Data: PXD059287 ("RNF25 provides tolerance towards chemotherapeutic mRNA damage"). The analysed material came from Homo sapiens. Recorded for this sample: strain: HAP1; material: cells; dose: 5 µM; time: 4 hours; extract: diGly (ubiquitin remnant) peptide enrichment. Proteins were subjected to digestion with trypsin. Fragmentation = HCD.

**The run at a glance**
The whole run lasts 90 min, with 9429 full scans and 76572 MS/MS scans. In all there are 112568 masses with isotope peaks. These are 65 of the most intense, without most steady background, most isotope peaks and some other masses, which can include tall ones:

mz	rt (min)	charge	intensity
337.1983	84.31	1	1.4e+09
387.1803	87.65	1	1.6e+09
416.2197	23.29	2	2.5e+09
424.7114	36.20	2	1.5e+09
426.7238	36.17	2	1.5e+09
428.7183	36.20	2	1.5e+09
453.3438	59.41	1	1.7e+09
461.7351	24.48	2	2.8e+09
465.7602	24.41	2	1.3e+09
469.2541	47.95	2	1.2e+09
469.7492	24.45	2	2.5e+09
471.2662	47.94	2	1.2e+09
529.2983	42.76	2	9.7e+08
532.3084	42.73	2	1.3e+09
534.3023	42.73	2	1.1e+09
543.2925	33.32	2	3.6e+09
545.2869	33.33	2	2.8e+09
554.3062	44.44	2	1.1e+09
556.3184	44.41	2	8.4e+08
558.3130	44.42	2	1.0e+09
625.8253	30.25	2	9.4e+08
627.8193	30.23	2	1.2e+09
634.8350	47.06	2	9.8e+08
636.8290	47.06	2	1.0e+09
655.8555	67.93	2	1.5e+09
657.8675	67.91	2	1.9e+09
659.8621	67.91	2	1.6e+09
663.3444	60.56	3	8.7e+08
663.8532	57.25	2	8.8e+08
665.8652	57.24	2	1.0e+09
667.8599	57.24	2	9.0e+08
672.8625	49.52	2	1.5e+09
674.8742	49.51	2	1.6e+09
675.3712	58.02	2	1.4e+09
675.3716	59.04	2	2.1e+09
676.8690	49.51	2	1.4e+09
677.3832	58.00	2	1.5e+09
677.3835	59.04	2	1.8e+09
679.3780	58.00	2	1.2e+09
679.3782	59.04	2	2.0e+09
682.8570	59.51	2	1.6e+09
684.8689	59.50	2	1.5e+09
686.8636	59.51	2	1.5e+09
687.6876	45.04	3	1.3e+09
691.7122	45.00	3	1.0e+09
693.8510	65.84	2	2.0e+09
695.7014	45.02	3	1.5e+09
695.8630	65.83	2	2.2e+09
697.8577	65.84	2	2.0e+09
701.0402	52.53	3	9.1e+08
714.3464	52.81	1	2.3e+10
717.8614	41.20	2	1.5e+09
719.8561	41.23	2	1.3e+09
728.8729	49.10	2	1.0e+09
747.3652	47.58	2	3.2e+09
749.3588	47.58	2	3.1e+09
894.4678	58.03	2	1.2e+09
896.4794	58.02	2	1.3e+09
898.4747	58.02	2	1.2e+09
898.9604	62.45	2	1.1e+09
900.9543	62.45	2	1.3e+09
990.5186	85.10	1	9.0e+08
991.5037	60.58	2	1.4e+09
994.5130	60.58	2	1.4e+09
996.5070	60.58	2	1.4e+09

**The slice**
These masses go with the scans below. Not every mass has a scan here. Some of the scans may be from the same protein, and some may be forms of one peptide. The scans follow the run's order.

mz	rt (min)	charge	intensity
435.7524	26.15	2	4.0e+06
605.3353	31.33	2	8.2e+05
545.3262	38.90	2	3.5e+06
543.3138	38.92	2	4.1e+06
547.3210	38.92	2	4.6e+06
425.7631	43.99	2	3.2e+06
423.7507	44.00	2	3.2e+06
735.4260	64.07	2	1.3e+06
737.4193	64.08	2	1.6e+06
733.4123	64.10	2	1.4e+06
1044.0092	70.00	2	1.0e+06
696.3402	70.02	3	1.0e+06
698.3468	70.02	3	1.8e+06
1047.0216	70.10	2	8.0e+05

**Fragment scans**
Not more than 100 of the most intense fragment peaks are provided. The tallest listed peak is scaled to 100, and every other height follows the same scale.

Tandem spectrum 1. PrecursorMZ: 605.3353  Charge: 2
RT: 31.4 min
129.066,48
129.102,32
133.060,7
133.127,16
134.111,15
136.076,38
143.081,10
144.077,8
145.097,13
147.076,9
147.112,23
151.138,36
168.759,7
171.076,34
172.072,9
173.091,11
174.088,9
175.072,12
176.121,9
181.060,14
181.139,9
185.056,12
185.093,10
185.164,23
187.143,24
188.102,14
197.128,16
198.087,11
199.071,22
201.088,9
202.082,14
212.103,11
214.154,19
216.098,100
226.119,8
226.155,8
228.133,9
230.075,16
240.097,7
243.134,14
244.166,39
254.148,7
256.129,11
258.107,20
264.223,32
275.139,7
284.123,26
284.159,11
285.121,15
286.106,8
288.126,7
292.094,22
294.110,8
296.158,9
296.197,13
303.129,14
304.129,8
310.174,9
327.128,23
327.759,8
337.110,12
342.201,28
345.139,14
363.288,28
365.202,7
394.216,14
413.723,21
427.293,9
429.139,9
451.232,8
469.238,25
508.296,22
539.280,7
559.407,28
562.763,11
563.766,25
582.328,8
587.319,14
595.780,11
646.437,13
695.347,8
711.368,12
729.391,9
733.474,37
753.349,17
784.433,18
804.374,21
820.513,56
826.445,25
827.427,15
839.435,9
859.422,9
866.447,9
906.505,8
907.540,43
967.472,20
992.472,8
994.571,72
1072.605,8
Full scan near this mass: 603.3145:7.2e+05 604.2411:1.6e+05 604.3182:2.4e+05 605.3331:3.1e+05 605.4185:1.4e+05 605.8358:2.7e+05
Assignment: TNSSSSSPVVLK(+4)
Confidence in the match: 0.99
What each peak is: 133.127 [y1-18], 134.111 [y1-17], 151.138 [y1], 188.102 [a2], 198.087 [b2-18], 199.071 [b2-17], 216.098 [b2], 264.223 [y2], 275.139 [a3], 284.159 [int(SPV)], 285.121 [b3-18], 286.106 [b3-17], 296.197 [int(PVV)], 303.129 [b3], 363.288 [y3], 559.407 [y5], 646.437 [y6], 733.474 [y7], 820.513 [y8], 907.540 [y9], 994.571 [y10]

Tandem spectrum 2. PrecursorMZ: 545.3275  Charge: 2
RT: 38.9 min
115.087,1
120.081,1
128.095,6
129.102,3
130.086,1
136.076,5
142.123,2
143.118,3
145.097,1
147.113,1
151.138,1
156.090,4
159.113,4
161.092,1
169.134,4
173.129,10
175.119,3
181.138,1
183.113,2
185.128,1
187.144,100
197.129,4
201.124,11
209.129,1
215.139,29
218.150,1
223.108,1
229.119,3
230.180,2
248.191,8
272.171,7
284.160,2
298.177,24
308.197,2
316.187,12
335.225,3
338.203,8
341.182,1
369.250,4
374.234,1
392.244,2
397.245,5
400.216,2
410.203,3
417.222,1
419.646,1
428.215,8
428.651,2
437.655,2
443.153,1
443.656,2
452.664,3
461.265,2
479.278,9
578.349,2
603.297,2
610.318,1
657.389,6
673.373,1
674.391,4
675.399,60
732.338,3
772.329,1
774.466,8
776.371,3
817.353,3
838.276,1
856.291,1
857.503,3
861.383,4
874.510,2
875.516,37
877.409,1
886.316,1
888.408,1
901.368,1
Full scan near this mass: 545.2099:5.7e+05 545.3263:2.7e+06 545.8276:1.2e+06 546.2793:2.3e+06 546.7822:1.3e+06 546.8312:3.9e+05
Assignment: TITVPVSGSPK(+4)
Confidence in the match: 0.99
What each peak is: 151.138 [y1], 173.129 [int(TV-28)], 183.113 [int(TV-18)], 187.144 [a2], 197.129 [b2-18], 201.124 [int(TV)], 215.139 [b2], 230.180 [y2-18], 248.191 [y2], 284.160 [int(PVS)], 298.177 [b3-18], 316.187 [b3], 335.225 [y3], 338.203 [y7(2+)], 341.182 [int(PVSG)], 374.234 [y4-18], 392.244 [y4], 397.245 [b4-18], 428.215 [int(PVSGS)], 461.265 [y5-18], 479.278 [y5], 578.349 [y6], 657.389 [y7-18], 675.399 [y7], 774.466 [y8], 857.503 [y9-18], 875.516 [y9]

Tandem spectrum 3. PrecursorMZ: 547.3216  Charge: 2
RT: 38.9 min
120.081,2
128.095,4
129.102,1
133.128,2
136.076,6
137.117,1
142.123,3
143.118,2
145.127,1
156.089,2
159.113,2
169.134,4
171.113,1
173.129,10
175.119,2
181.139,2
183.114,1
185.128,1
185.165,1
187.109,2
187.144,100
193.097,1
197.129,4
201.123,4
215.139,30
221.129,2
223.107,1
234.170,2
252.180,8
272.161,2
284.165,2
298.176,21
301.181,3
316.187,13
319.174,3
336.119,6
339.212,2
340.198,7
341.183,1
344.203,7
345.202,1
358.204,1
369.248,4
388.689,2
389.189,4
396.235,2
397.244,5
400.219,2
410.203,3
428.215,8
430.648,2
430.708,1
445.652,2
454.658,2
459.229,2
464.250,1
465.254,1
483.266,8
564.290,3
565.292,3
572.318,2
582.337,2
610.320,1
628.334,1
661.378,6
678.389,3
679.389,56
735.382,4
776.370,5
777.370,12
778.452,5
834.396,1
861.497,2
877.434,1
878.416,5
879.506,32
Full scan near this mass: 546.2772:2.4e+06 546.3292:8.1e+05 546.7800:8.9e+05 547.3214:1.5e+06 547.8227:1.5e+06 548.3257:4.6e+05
Compared with scan 2, the neutral mass is about 3.99 Da heavier. The peaks in common include scan 2's b2 and b3. Shifted by that mass: scan 2's y2 to 252.180, y3 to 339.212, y4 to 396.235, y5 to 483.266, y6 to 582.337.
Assignment: TITVPVSGSPK(+8)
Confidence in the match: 0.99
What each peak is: 137.117 [y1-18], 159.113 [int(VS-28)], 173.129 [int(TV-28)], 183.114 [int(TV-18)], 187.109 [int(VS)], 187.144 [a2], 197.129 [b2-18], 201.123 [int(TV)], 215.139 [b2], 234.170 [y2-18], 252.180 [y2], 298.176 [b3-18], 316.187 [b3], 339.212 [y3], 340.198 [y7(2+)], 341.183 [int(PVSG)], 396.235 [y4], 397.244 [b4-18], 428.215 [int(PVSGS)], 465.254 [y5-18], 483.266 [y5], 582.337 [y6], 661.378 [y7-18], 679.389 [y7], 778.452 [y8], 861.497 [y9-18], 879.506 [y9]

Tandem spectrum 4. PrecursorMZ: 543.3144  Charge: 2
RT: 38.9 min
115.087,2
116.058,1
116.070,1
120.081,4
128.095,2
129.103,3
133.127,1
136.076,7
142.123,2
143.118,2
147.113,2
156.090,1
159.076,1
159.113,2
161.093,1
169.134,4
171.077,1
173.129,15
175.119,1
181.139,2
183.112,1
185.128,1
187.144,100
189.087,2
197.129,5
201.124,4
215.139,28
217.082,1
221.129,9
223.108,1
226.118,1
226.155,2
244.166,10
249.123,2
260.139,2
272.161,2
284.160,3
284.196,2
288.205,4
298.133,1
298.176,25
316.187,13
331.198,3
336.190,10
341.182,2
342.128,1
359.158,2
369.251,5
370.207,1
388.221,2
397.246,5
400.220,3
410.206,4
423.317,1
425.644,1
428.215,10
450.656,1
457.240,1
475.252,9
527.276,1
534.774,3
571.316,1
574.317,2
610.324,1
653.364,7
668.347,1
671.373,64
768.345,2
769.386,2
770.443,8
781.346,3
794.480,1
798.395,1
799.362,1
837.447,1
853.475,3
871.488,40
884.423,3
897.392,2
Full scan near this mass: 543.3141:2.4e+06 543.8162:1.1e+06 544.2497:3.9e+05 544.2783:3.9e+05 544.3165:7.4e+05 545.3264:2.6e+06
Compared with scan 2, this peptide measures about 4.03 Da lighter. Recurring here: that scan's b2 and b3. Shifted by that mass: that scan's y1 to 147.113, y2 to 244.166, y3 to 331.198, y4 to 388.221, y5 to 475.252.
Assignment: TITVPVSGSPK
Confidence in the match: 0.99
What each peak is: 129.103 [y1-18], 147.113 [y1], 173.129 [int(TV-28)], 183.112 [int(TV-18)], 187.144 [a2], 197.129 [b2-18], 201.124 [int(TV)], 215.139 [b2], 226.155 [y2-18], 244.166 [y2], 284.160 [int(PVS)], 298.176 [b3-18], 316.187 [b3], 331.198 [y3], 336.190 [y7(2+)], 341.182 [int(PVSG)], 370.207 [y4-18], 388.221 [y4], 397.246 [b4-18], 428.215 [int(PVSGS)], 457.240 [y5-18], 475.252 [y5], 574.317 [y6], 653.364 [y7-18], 671.373 [y7], 770.443 [y8], 853.475 [y9-18], 871.488 [y9]

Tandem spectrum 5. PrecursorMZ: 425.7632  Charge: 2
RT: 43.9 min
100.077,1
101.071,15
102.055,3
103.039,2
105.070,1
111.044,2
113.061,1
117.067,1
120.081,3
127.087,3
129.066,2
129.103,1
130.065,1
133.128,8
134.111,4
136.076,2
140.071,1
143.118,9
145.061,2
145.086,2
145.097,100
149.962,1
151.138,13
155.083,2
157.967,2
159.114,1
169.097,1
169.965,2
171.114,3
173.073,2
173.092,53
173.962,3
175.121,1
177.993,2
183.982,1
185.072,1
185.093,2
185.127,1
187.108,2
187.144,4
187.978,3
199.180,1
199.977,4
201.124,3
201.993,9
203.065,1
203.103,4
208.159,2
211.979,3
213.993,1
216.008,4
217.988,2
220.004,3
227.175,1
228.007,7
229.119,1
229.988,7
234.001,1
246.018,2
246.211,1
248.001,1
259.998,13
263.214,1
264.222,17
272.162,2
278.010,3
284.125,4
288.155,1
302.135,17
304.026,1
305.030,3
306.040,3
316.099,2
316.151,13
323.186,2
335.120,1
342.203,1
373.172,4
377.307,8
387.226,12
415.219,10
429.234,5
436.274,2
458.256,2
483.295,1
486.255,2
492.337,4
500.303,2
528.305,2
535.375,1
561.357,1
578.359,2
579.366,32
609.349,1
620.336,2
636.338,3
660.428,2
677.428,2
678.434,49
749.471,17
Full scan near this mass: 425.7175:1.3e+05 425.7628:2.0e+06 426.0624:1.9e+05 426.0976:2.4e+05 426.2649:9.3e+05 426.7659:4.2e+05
Assignment: TAVSDILK(+4)
Confidence in the match: 0.99
What each peak is: 133.128 [y1-18], 134.111 [y1-17], 143.118 [int(AV-28)], 145.097 [a2], 151.138 [y1], 155.083 [b2-18], 159.114 [int(VS-28)], 169.097 [int(VS-18)], 171.114 [int(AV)], 173.092 [b2], 187.108 [int(VS)], 199.180 [int(IL-28)], 201.124 [int(DI-28)], 203.065 [int(SD)], 227.175 [int(IL)], 229.119 [int(DI)], 246.211 [y2-18], 264.222 [y2], 272.162 [b3], 284.125 [int(VSD-18)], 302.135 [int(VSD)], 316.151 [int(SDI)], 342.203 [int(DIL)], 373.172 [int(AVSD)], 377.307 [y3], 415.219 [int(VSDI)], 429.234 [int(SDIL)], 492.337 [y4], 561.357 [y5-18], 579.366 [y5], 660.428 [y6-18], 678.434 [y6], 749.471 [y7]

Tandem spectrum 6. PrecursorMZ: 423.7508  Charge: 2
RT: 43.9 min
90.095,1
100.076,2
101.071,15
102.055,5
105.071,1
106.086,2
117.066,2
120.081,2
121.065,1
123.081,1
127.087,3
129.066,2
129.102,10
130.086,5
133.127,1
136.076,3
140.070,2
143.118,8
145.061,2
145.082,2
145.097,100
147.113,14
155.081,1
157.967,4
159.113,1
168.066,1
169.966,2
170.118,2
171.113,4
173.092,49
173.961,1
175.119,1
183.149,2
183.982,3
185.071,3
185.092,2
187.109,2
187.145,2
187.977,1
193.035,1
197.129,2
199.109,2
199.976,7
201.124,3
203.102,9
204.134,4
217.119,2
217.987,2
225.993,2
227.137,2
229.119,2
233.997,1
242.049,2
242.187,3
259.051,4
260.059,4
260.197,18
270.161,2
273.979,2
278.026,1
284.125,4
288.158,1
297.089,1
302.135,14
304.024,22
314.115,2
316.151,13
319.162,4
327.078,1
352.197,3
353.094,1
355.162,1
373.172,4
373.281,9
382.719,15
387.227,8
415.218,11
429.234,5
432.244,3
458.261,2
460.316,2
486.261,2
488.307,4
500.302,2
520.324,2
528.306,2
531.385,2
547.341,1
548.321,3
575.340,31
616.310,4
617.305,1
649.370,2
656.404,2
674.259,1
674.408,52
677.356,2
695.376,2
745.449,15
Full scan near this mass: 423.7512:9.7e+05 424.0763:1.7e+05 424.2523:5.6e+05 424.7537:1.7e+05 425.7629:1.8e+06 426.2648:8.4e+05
Against scan 5, this peptide measures about 4.02 Da lighter. Recurring here: scan 5's b2. Moved by the same mass: scan 5's y1 to 147.113, y2 to 260.197, y3 to 373.281, y4 to 488.307, y5 to 575.340.
Assignment: TAVSDILK
Confidence in the match: 0.99
What each peak is: 129.102 [y1-18], 130.086 [y1-17], 143.118 [int(AV-28)], 145.097 [a2], 147.113 [y1], 155.081 [b2-18], 159.113 [int(VS-28)], 171.113 [int(AV)], 173.092 [b2], 187.109 [int(VS)], 201.124 [int(DI-28)], 229.119 [int(DI)], 242.187 [y2-18], 260.197 [y2], 284.125 [int(VSD-18)], 302.135 [int(VSD)], 316.151 [int(SDI)], 373.172 [int(AVSD)], 373.281 [y3], 415.218 [int(VSDI)], 429.234 [int(SDIL)], 488.307 [y4], 575.340 [y5], 656.404 [y6-18], 674.408 [y6], 745.449 [y7]

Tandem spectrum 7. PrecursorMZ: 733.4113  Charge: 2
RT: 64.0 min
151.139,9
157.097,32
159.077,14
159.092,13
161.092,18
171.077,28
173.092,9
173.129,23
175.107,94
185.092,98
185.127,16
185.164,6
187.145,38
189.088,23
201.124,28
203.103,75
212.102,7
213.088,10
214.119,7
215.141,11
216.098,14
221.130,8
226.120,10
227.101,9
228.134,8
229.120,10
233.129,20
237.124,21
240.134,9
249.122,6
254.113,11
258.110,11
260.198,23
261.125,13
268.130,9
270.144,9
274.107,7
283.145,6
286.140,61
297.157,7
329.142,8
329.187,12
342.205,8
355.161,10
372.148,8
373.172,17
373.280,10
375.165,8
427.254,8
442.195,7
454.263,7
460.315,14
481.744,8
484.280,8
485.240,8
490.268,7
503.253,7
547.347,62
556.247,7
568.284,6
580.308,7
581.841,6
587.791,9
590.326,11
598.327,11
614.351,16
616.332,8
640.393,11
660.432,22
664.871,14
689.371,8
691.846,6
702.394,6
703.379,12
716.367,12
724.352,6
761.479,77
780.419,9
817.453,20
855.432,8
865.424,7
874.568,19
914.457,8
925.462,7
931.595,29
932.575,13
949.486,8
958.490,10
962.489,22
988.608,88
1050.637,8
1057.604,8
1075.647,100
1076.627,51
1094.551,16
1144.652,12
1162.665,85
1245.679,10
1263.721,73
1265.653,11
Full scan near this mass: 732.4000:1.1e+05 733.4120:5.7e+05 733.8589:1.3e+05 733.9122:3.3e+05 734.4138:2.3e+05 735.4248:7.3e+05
Assignment: TTTSSGGLTISSLLK
Confidence in the match: 0.99
What each peak is: 161.092 [int(TS-28)], 171.077 [int(TS-18)], 173.129 [int(IS-28)], 175.107 [a2], 185.092 [b2-18], 187.145 [int(LT-28)], 189.088 [int(TS)], 201.124 [int(IS)], 203.103 [b2], 215.141 [int(LT)], 228.134 [int(GGL)], 260.198 [y2], 286.140 [b3-18], 373.172 [b4-18], 373.280 [y3], 460.315 [y4], 547.347 [y5], 581.841 [y12(2+)], 660.432 [y6], 761.479 [y7], 874.568 [y8], 931.595 [y9], 988.608 [y10], 1075.647 [y11], 1144.652 [y12-18], 1162.665 [y12], 1263.721 [y13]

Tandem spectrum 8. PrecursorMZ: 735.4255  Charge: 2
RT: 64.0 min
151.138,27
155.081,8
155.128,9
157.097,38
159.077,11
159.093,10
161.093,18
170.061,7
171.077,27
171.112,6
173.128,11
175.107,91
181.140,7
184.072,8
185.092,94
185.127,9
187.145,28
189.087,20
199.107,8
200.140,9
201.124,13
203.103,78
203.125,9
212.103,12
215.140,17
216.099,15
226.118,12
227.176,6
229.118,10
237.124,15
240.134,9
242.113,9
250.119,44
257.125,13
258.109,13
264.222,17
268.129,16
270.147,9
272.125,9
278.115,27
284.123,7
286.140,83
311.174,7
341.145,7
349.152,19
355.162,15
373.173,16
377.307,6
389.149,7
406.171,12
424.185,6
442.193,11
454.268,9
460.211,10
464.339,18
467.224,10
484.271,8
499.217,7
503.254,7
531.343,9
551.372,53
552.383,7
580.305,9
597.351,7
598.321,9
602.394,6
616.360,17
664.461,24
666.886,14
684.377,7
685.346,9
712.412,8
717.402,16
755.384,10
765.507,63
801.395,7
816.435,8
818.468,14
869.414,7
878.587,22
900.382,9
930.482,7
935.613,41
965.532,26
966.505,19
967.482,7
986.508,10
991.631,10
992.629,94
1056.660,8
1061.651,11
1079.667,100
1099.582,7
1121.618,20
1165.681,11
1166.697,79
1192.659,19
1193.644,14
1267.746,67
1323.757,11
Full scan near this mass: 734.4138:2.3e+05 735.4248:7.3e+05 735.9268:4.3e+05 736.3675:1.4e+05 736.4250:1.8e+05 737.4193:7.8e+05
Against scan 7, this peptide measures about 4.03 Da heavier. The peaks in common include that scan's b2. Moved by the same mass: scan 7's y2 to 264.222, y3 to 377.307, y4 to 464.339, y5 to 551.372, y6 to 664.461.
Assignment: TTTSSGGLTISSLLK(+4)
Confidence in the match: 0.99
What each peak is: 151.138 [y1], 161.093 [int(TS-28)], 171.077 [int(TS-18)], 171.112 [int(GL)], 173.128 [int(IS-28)], 175.107 [a2], 185.092 [b2-18], 187.145 [int(LT-28)], 189.087 [int(TS)], 201.124 [int(IS)], 203.103 [b2], 215.140 [int(LT)], 227.176 [int(LL)], 264.222 [y2], 286.140 [b3-18], 373.173 [b4-18], 377.307 [y3], 460.211 [b5-18], 464.339 [y4], 551.372 [y5], 664.461 [y6], 765.507 [y7], 878.587 [y8], 935.613 [y9], 992.629 [y10], 1061.651 [y11-18], 1079.667 [y11], 1166.697 [y12], 1267.746 [y13]

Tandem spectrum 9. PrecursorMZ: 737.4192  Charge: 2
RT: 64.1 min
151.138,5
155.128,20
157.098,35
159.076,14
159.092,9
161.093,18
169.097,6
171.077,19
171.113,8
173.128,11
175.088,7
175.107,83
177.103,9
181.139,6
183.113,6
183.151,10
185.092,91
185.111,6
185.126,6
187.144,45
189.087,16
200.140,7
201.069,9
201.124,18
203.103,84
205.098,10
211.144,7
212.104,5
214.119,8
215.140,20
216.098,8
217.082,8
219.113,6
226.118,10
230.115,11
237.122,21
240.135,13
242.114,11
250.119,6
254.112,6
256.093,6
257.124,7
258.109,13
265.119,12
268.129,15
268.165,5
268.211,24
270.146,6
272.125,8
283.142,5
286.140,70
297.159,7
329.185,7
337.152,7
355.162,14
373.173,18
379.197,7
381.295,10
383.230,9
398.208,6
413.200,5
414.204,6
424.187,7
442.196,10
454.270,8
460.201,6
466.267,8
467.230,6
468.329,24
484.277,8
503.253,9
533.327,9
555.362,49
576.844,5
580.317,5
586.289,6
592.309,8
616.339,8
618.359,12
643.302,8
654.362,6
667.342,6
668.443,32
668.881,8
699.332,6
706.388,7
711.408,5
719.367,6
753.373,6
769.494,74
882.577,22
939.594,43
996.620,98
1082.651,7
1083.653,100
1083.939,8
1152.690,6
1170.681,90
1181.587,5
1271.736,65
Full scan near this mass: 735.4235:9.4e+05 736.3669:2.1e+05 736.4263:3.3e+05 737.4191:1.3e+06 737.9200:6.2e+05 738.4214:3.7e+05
Relative to scan 7, the neutral mass is about 8.02 Da heavier. Recurring here: scan 7's b2. Moved by the same mass: scan 7's y2 to 268.211, y3 to 381.295, y4 to 468.329, y5 to 555.362, y6 to 668.443.
Assignment: TTTSSGGLTISSLLK(+8)
Confidence in the match: 0.99
What each peak is: 155.128 [y1], 161.093 [int(TS-28)], 171.077 [int(TS-18)], 171.113 [int(GL)], 173.128 [int(IS-28)], 175.107 [a2], 183.113 [int(IS-18)], 185.092 [b2-18], 187.144 [int(LT-28)], 189.087 [int(TS)], 201.124 [int(IS)], 203.103 [b2], 215.140 [int(LT)], 268.211 [y2], 286.140 [b3-18], 329.185 [int(GGLT)], 373.173 [b4-18], 381.295 [y3], 460.201 [b5-18], 468.329 [y4], 533.327 [y11-18(2+)], 555.362 [y5], 576.844 [y12-18(2+)], 668.443 [y6], 769.494 [y7], 882.577 [y8], 939.594 [y9], 996.620 [y10], 1083.653 [y11], 1170.681 [y12], 1271.736 [y13]

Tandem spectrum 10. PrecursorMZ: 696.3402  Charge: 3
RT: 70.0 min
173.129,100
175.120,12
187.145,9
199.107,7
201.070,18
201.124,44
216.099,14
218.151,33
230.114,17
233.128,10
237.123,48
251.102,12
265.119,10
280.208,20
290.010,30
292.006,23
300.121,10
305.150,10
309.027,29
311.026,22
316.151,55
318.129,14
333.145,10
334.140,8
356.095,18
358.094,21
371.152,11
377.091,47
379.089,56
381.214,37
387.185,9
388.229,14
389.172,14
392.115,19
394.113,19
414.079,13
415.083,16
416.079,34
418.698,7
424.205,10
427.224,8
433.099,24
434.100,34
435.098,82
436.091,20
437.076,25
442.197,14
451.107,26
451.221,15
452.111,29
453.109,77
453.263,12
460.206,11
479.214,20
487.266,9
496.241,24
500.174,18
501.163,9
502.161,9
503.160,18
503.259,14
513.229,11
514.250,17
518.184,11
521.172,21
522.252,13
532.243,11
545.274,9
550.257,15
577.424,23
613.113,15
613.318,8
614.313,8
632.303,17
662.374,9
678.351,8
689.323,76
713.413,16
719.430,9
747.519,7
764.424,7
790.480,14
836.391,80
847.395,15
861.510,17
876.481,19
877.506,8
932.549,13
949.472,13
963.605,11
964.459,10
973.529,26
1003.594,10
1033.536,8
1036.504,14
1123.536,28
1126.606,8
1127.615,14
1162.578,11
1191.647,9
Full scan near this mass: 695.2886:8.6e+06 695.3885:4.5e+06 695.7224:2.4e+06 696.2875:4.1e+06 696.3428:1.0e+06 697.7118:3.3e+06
Assignment: TVNTFSQSVSSLFGEDNVR
Confidence in the match: 0.99
What each peak is: 173.129 [a2], 175.120 [y1], 201.124 [b2], 334.140 [int(FGE)], 388.229 [y3], 418.698 [y7(2+)], 503.259 [y4], 545.274 [b5-18], 632.303 [y5], 689.323 [y6], 836.391 [y7], 847.395 [b8-18], 949.472 [y8], 964.459 [b9], 1036.504 [y9], 1123.536 [y10]

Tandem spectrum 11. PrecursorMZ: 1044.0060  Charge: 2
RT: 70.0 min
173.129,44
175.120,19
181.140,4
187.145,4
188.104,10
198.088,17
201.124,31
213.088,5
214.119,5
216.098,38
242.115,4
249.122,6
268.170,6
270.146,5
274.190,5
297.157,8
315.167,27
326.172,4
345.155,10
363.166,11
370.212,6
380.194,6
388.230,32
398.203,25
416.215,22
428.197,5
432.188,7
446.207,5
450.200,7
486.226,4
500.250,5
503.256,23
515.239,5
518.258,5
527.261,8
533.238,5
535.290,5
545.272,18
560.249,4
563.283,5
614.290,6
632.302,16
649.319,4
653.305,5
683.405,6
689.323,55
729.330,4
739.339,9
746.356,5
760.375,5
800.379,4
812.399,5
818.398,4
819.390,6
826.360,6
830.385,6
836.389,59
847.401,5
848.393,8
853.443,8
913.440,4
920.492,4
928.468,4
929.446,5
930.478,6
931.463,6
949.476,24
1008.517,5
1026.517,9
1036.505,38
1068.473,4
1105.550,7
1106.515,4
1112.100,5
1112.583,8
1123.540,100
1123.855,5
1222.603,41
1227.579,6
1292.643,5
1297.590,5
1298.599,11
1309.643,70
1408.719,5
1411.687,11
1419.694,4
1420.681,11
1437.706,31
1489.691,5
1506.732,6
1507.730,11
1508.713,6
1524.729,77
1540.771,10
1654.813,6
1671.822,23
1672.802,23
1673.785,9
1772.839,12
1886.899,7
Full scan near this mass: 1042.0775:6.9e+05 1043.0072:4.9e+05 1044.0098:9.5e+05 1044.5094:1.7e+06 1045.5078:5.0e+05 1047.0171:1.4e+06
Same neutral mass as scan 10, at another charge and at about the same time. Shared peaks include scan 10's y3, y4, y5, y6, y7, y8, y9 and y10.
Assignment: TVNTFSQSVSSLFGEDNVR
Confidence in the match: 0.99
What each peak is: 173.129 [a2], 175.120 [y1], 188.104 [int(NT-28)], 198.088 [int(NT-18)], 201.124 [b2], 214.119 [int(VN)], 216.098 [int(NT)], 249.122 [int(TF)], 274.190 [y2], 297.157 [b3-18], 315.167 [b3], 345.155 [int(NTF-18)], 363.166 [int(NTF)], 388.230 [y3], 398.203 [b4-18], 416.215 [b4], 450.200 [int(NTFS)], 486.226 [y4-17], 503.256 [y4], 535.290 [a5], 545.272 [b5-18], 563.283 [b5], 614.290 [y5-18], 632.302 [y5], 689.323 [y6], 760.375 [b7-18], 836.389 [y7], 847.401 [b8-18], 848.393 [b8-17], 931.463 [y8-18], 949.476 [y8], 1036.505 [y9], 1106.515 [y10-17], 1123.540 [y10], 1222.603 [y11], 1309.643 [y12], 1419.694 [y13-18], 1420.681 [y13-17], 1437.706 [y13], 1506.732 [y14-18], 1507.730 [y14-17], 1524.729 [y14], 1671.822 [y15], 1772.839 [y16], 1886.899 [y17]

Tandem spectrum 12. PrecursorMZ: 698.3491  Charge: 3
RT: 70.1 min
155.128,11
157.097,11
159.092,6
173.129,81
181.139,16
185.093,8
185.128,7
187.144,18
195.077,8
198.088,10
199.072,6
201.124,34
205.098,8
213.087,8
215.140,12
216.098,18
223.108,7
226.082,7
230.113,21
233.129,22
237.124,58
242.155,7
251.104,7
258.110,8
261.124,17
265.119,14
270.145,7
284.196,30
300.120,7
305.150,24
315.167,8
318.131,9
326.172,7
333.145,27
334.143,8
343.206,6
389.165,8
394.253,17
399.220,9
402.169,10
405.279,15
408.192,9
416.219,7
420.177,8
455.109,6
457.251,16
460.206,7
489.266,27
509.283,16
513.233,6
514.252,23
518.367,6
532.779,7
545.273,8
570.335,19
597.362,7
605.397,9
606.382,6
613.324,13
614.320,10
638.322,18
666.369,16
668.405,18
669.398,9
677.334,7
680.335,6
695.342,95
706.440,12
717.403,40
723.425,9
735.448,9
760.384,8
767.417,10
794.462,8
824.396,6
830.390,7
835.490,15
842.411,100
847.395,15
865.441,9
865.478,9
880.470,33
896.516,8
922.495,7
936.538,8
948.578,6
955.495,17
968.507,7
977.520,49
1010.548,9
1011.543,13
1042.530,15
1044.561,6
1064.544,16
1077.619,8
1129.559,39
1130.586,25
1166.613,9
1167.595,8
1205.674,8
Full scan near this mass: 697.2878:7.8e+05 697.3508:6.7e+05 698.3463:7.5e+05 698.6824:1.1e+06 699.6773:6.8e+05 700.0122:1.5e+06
Relative to scan 10, this peptide measures about 6.03 Da heavier. The peaks in common include scan 10's b2. Shifted by that mass: scan 10's y3 to 394.253, y4 to 509.283, y5 to 638.322, y6 to 695.342, y7 to 842.411.
Assignment: TVNTFSQSVSSLFGEDNVR(+6)
Confidence in the match: 0.99
What each peak is: 173.129 [a2], 181.139 [y1], 201.124 [b2], 315.167 [b3], 334.143 [int(FGE)], 394.253 [y3], 416.219 [b4], 509.283 [y4], 545.273 [b5-18], 638.322 [y5], 677.334 [y6-18], 695.342 [y6], 824.396 [y7-18], 842.411 [y7], 847.395 [b8-18], 955.495 [y8], 1042.530 [y9], 1129.559 [y10]

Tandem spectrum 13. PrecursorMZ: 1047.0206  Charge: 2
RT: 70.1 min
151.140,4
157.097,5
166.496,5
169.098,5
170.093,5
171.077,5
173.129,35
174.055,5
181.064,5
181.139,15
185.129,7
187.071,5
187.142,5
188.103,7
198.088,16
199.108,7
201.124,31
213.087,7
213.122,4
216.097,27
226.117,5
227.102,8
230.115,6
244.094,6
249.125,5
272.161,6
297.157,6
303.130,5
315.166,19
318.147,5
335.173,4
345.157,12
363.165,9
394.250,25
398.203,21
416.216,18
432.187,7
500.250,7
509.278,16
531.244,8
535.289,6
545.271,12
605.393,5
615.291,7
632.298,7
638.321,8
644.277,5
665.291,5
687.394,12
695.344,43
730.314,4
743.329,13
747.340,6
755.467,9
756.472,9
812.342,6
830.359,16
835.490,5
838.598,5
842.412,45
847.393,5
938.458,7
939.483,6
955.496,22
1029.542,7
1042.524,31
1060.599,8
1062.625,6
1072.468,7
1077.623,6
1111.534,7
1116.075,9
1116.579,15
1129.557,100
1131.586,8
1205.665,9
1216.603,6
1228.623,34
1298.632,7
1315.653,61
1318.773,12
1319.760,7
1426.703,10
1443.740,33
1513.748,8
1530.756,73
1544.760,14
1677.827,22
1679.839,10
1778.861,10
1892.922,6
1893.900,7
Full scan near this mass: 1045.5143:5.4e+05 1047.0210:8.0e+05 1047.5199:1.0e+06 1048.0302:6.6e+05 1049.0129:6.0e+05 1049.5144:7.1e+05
The same neutral mass as scan 12, in a different charge state and at about the same time. The peaks in common include scan 12's y3, y4, y5, y6, y7, y8, y9 and y10.
Assignment: TVNTFSQSVSSLFGEDNVR(+6)
Confidence in the match: 0.99
What each peak is: 173.129 [a2], 181.139 [y1], 187.071 [int(GE)], 188.103 [int(NT-28)], 198.088 [int(NT-18)], 201.124 [b2], 216.097 [int(NT)], 249.125 [int(TF)], 297.157 [b3-18], 303.130 [int(SQS)], 315.166 [b3], 345.157 [int(NTF-18)], 363.165 [int(NTF)], 394.250 [y3], 398.203 [b4-18], 416.216 [b4], 509.278 [y4], 545.271 [b5-18], 632.298 [b6-18], 638.321 [y5], 695.344 [y6], 842.412 [y7], 847.393 [b8-18], 938.458 [y8-17], 955.496 [y8], 1042.524 [y9], 1111.534 [y10-18], 1129.557 [y10], 1228.623 [y11], 1298.632 [y12-17], 1315.653 [y12], 1426.703 [y13-17], 1443.740 [y13], 1513.748 [y14-17], 1530.756 [y14], 1677.827 [y15], 1778.861 [y16], 1892.922 [y17]

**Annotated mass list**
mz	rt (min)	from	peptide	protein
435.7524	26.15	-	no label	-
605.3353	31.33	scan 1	TNSSSSSPVVLK(+4)	EMSY
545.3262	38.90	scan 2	TITVPVSGSPK(+4)	EMSY
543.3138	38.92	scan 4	TITVPVSGSPK	EMSY
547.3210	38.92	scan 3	TITVPVSGSPK(+8)	EMSY
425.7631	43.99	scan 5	TAVSDILK(+4)	EMSY
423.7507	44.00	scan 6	TAVSDILK	EMSY
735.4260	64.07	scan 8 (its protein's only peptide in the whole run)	TTTSSGGLTISSLLK(+4)	VPS53 (rests on one peptide)
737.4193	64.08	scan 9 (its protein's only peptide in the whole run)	TTTSSGGLTISSLLK(+8)	VPS53 (rests on one peptide)
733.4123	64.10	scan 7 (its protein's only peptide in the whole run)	TTTSSGGLTISSLLK	VPS53 (rests on one peptide)
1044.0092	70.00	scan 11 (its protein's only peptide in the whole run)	TVNTFSQSVSSLFGEDNVR	BRI3BP (rests on one peptide)
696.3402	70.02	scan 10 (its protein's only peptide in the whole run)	TVNTFSQSVSSLFGEDNVR	BRI3BP (rests on one peptide)
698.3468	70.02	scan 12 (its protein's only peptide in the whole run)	TVNTFSQSVSSLFGEDNVR(+6)	BRI3BP (rests on one peptide)
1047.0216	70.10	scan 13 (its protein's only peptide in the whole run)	TVNTFSQSVSSLFGEDNVR(+6)	BRI3BP (rests on one peptide)

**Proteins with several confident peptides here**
- Scans 1, 2, 3, 4, 5 and 6: 3 peptides of BRCA2-interacting transcriptional repressor EMSY (EMSY, Q7Z589). These scans cover residues 207-218, 230-240 and 1144-1151 of its 1322 residues.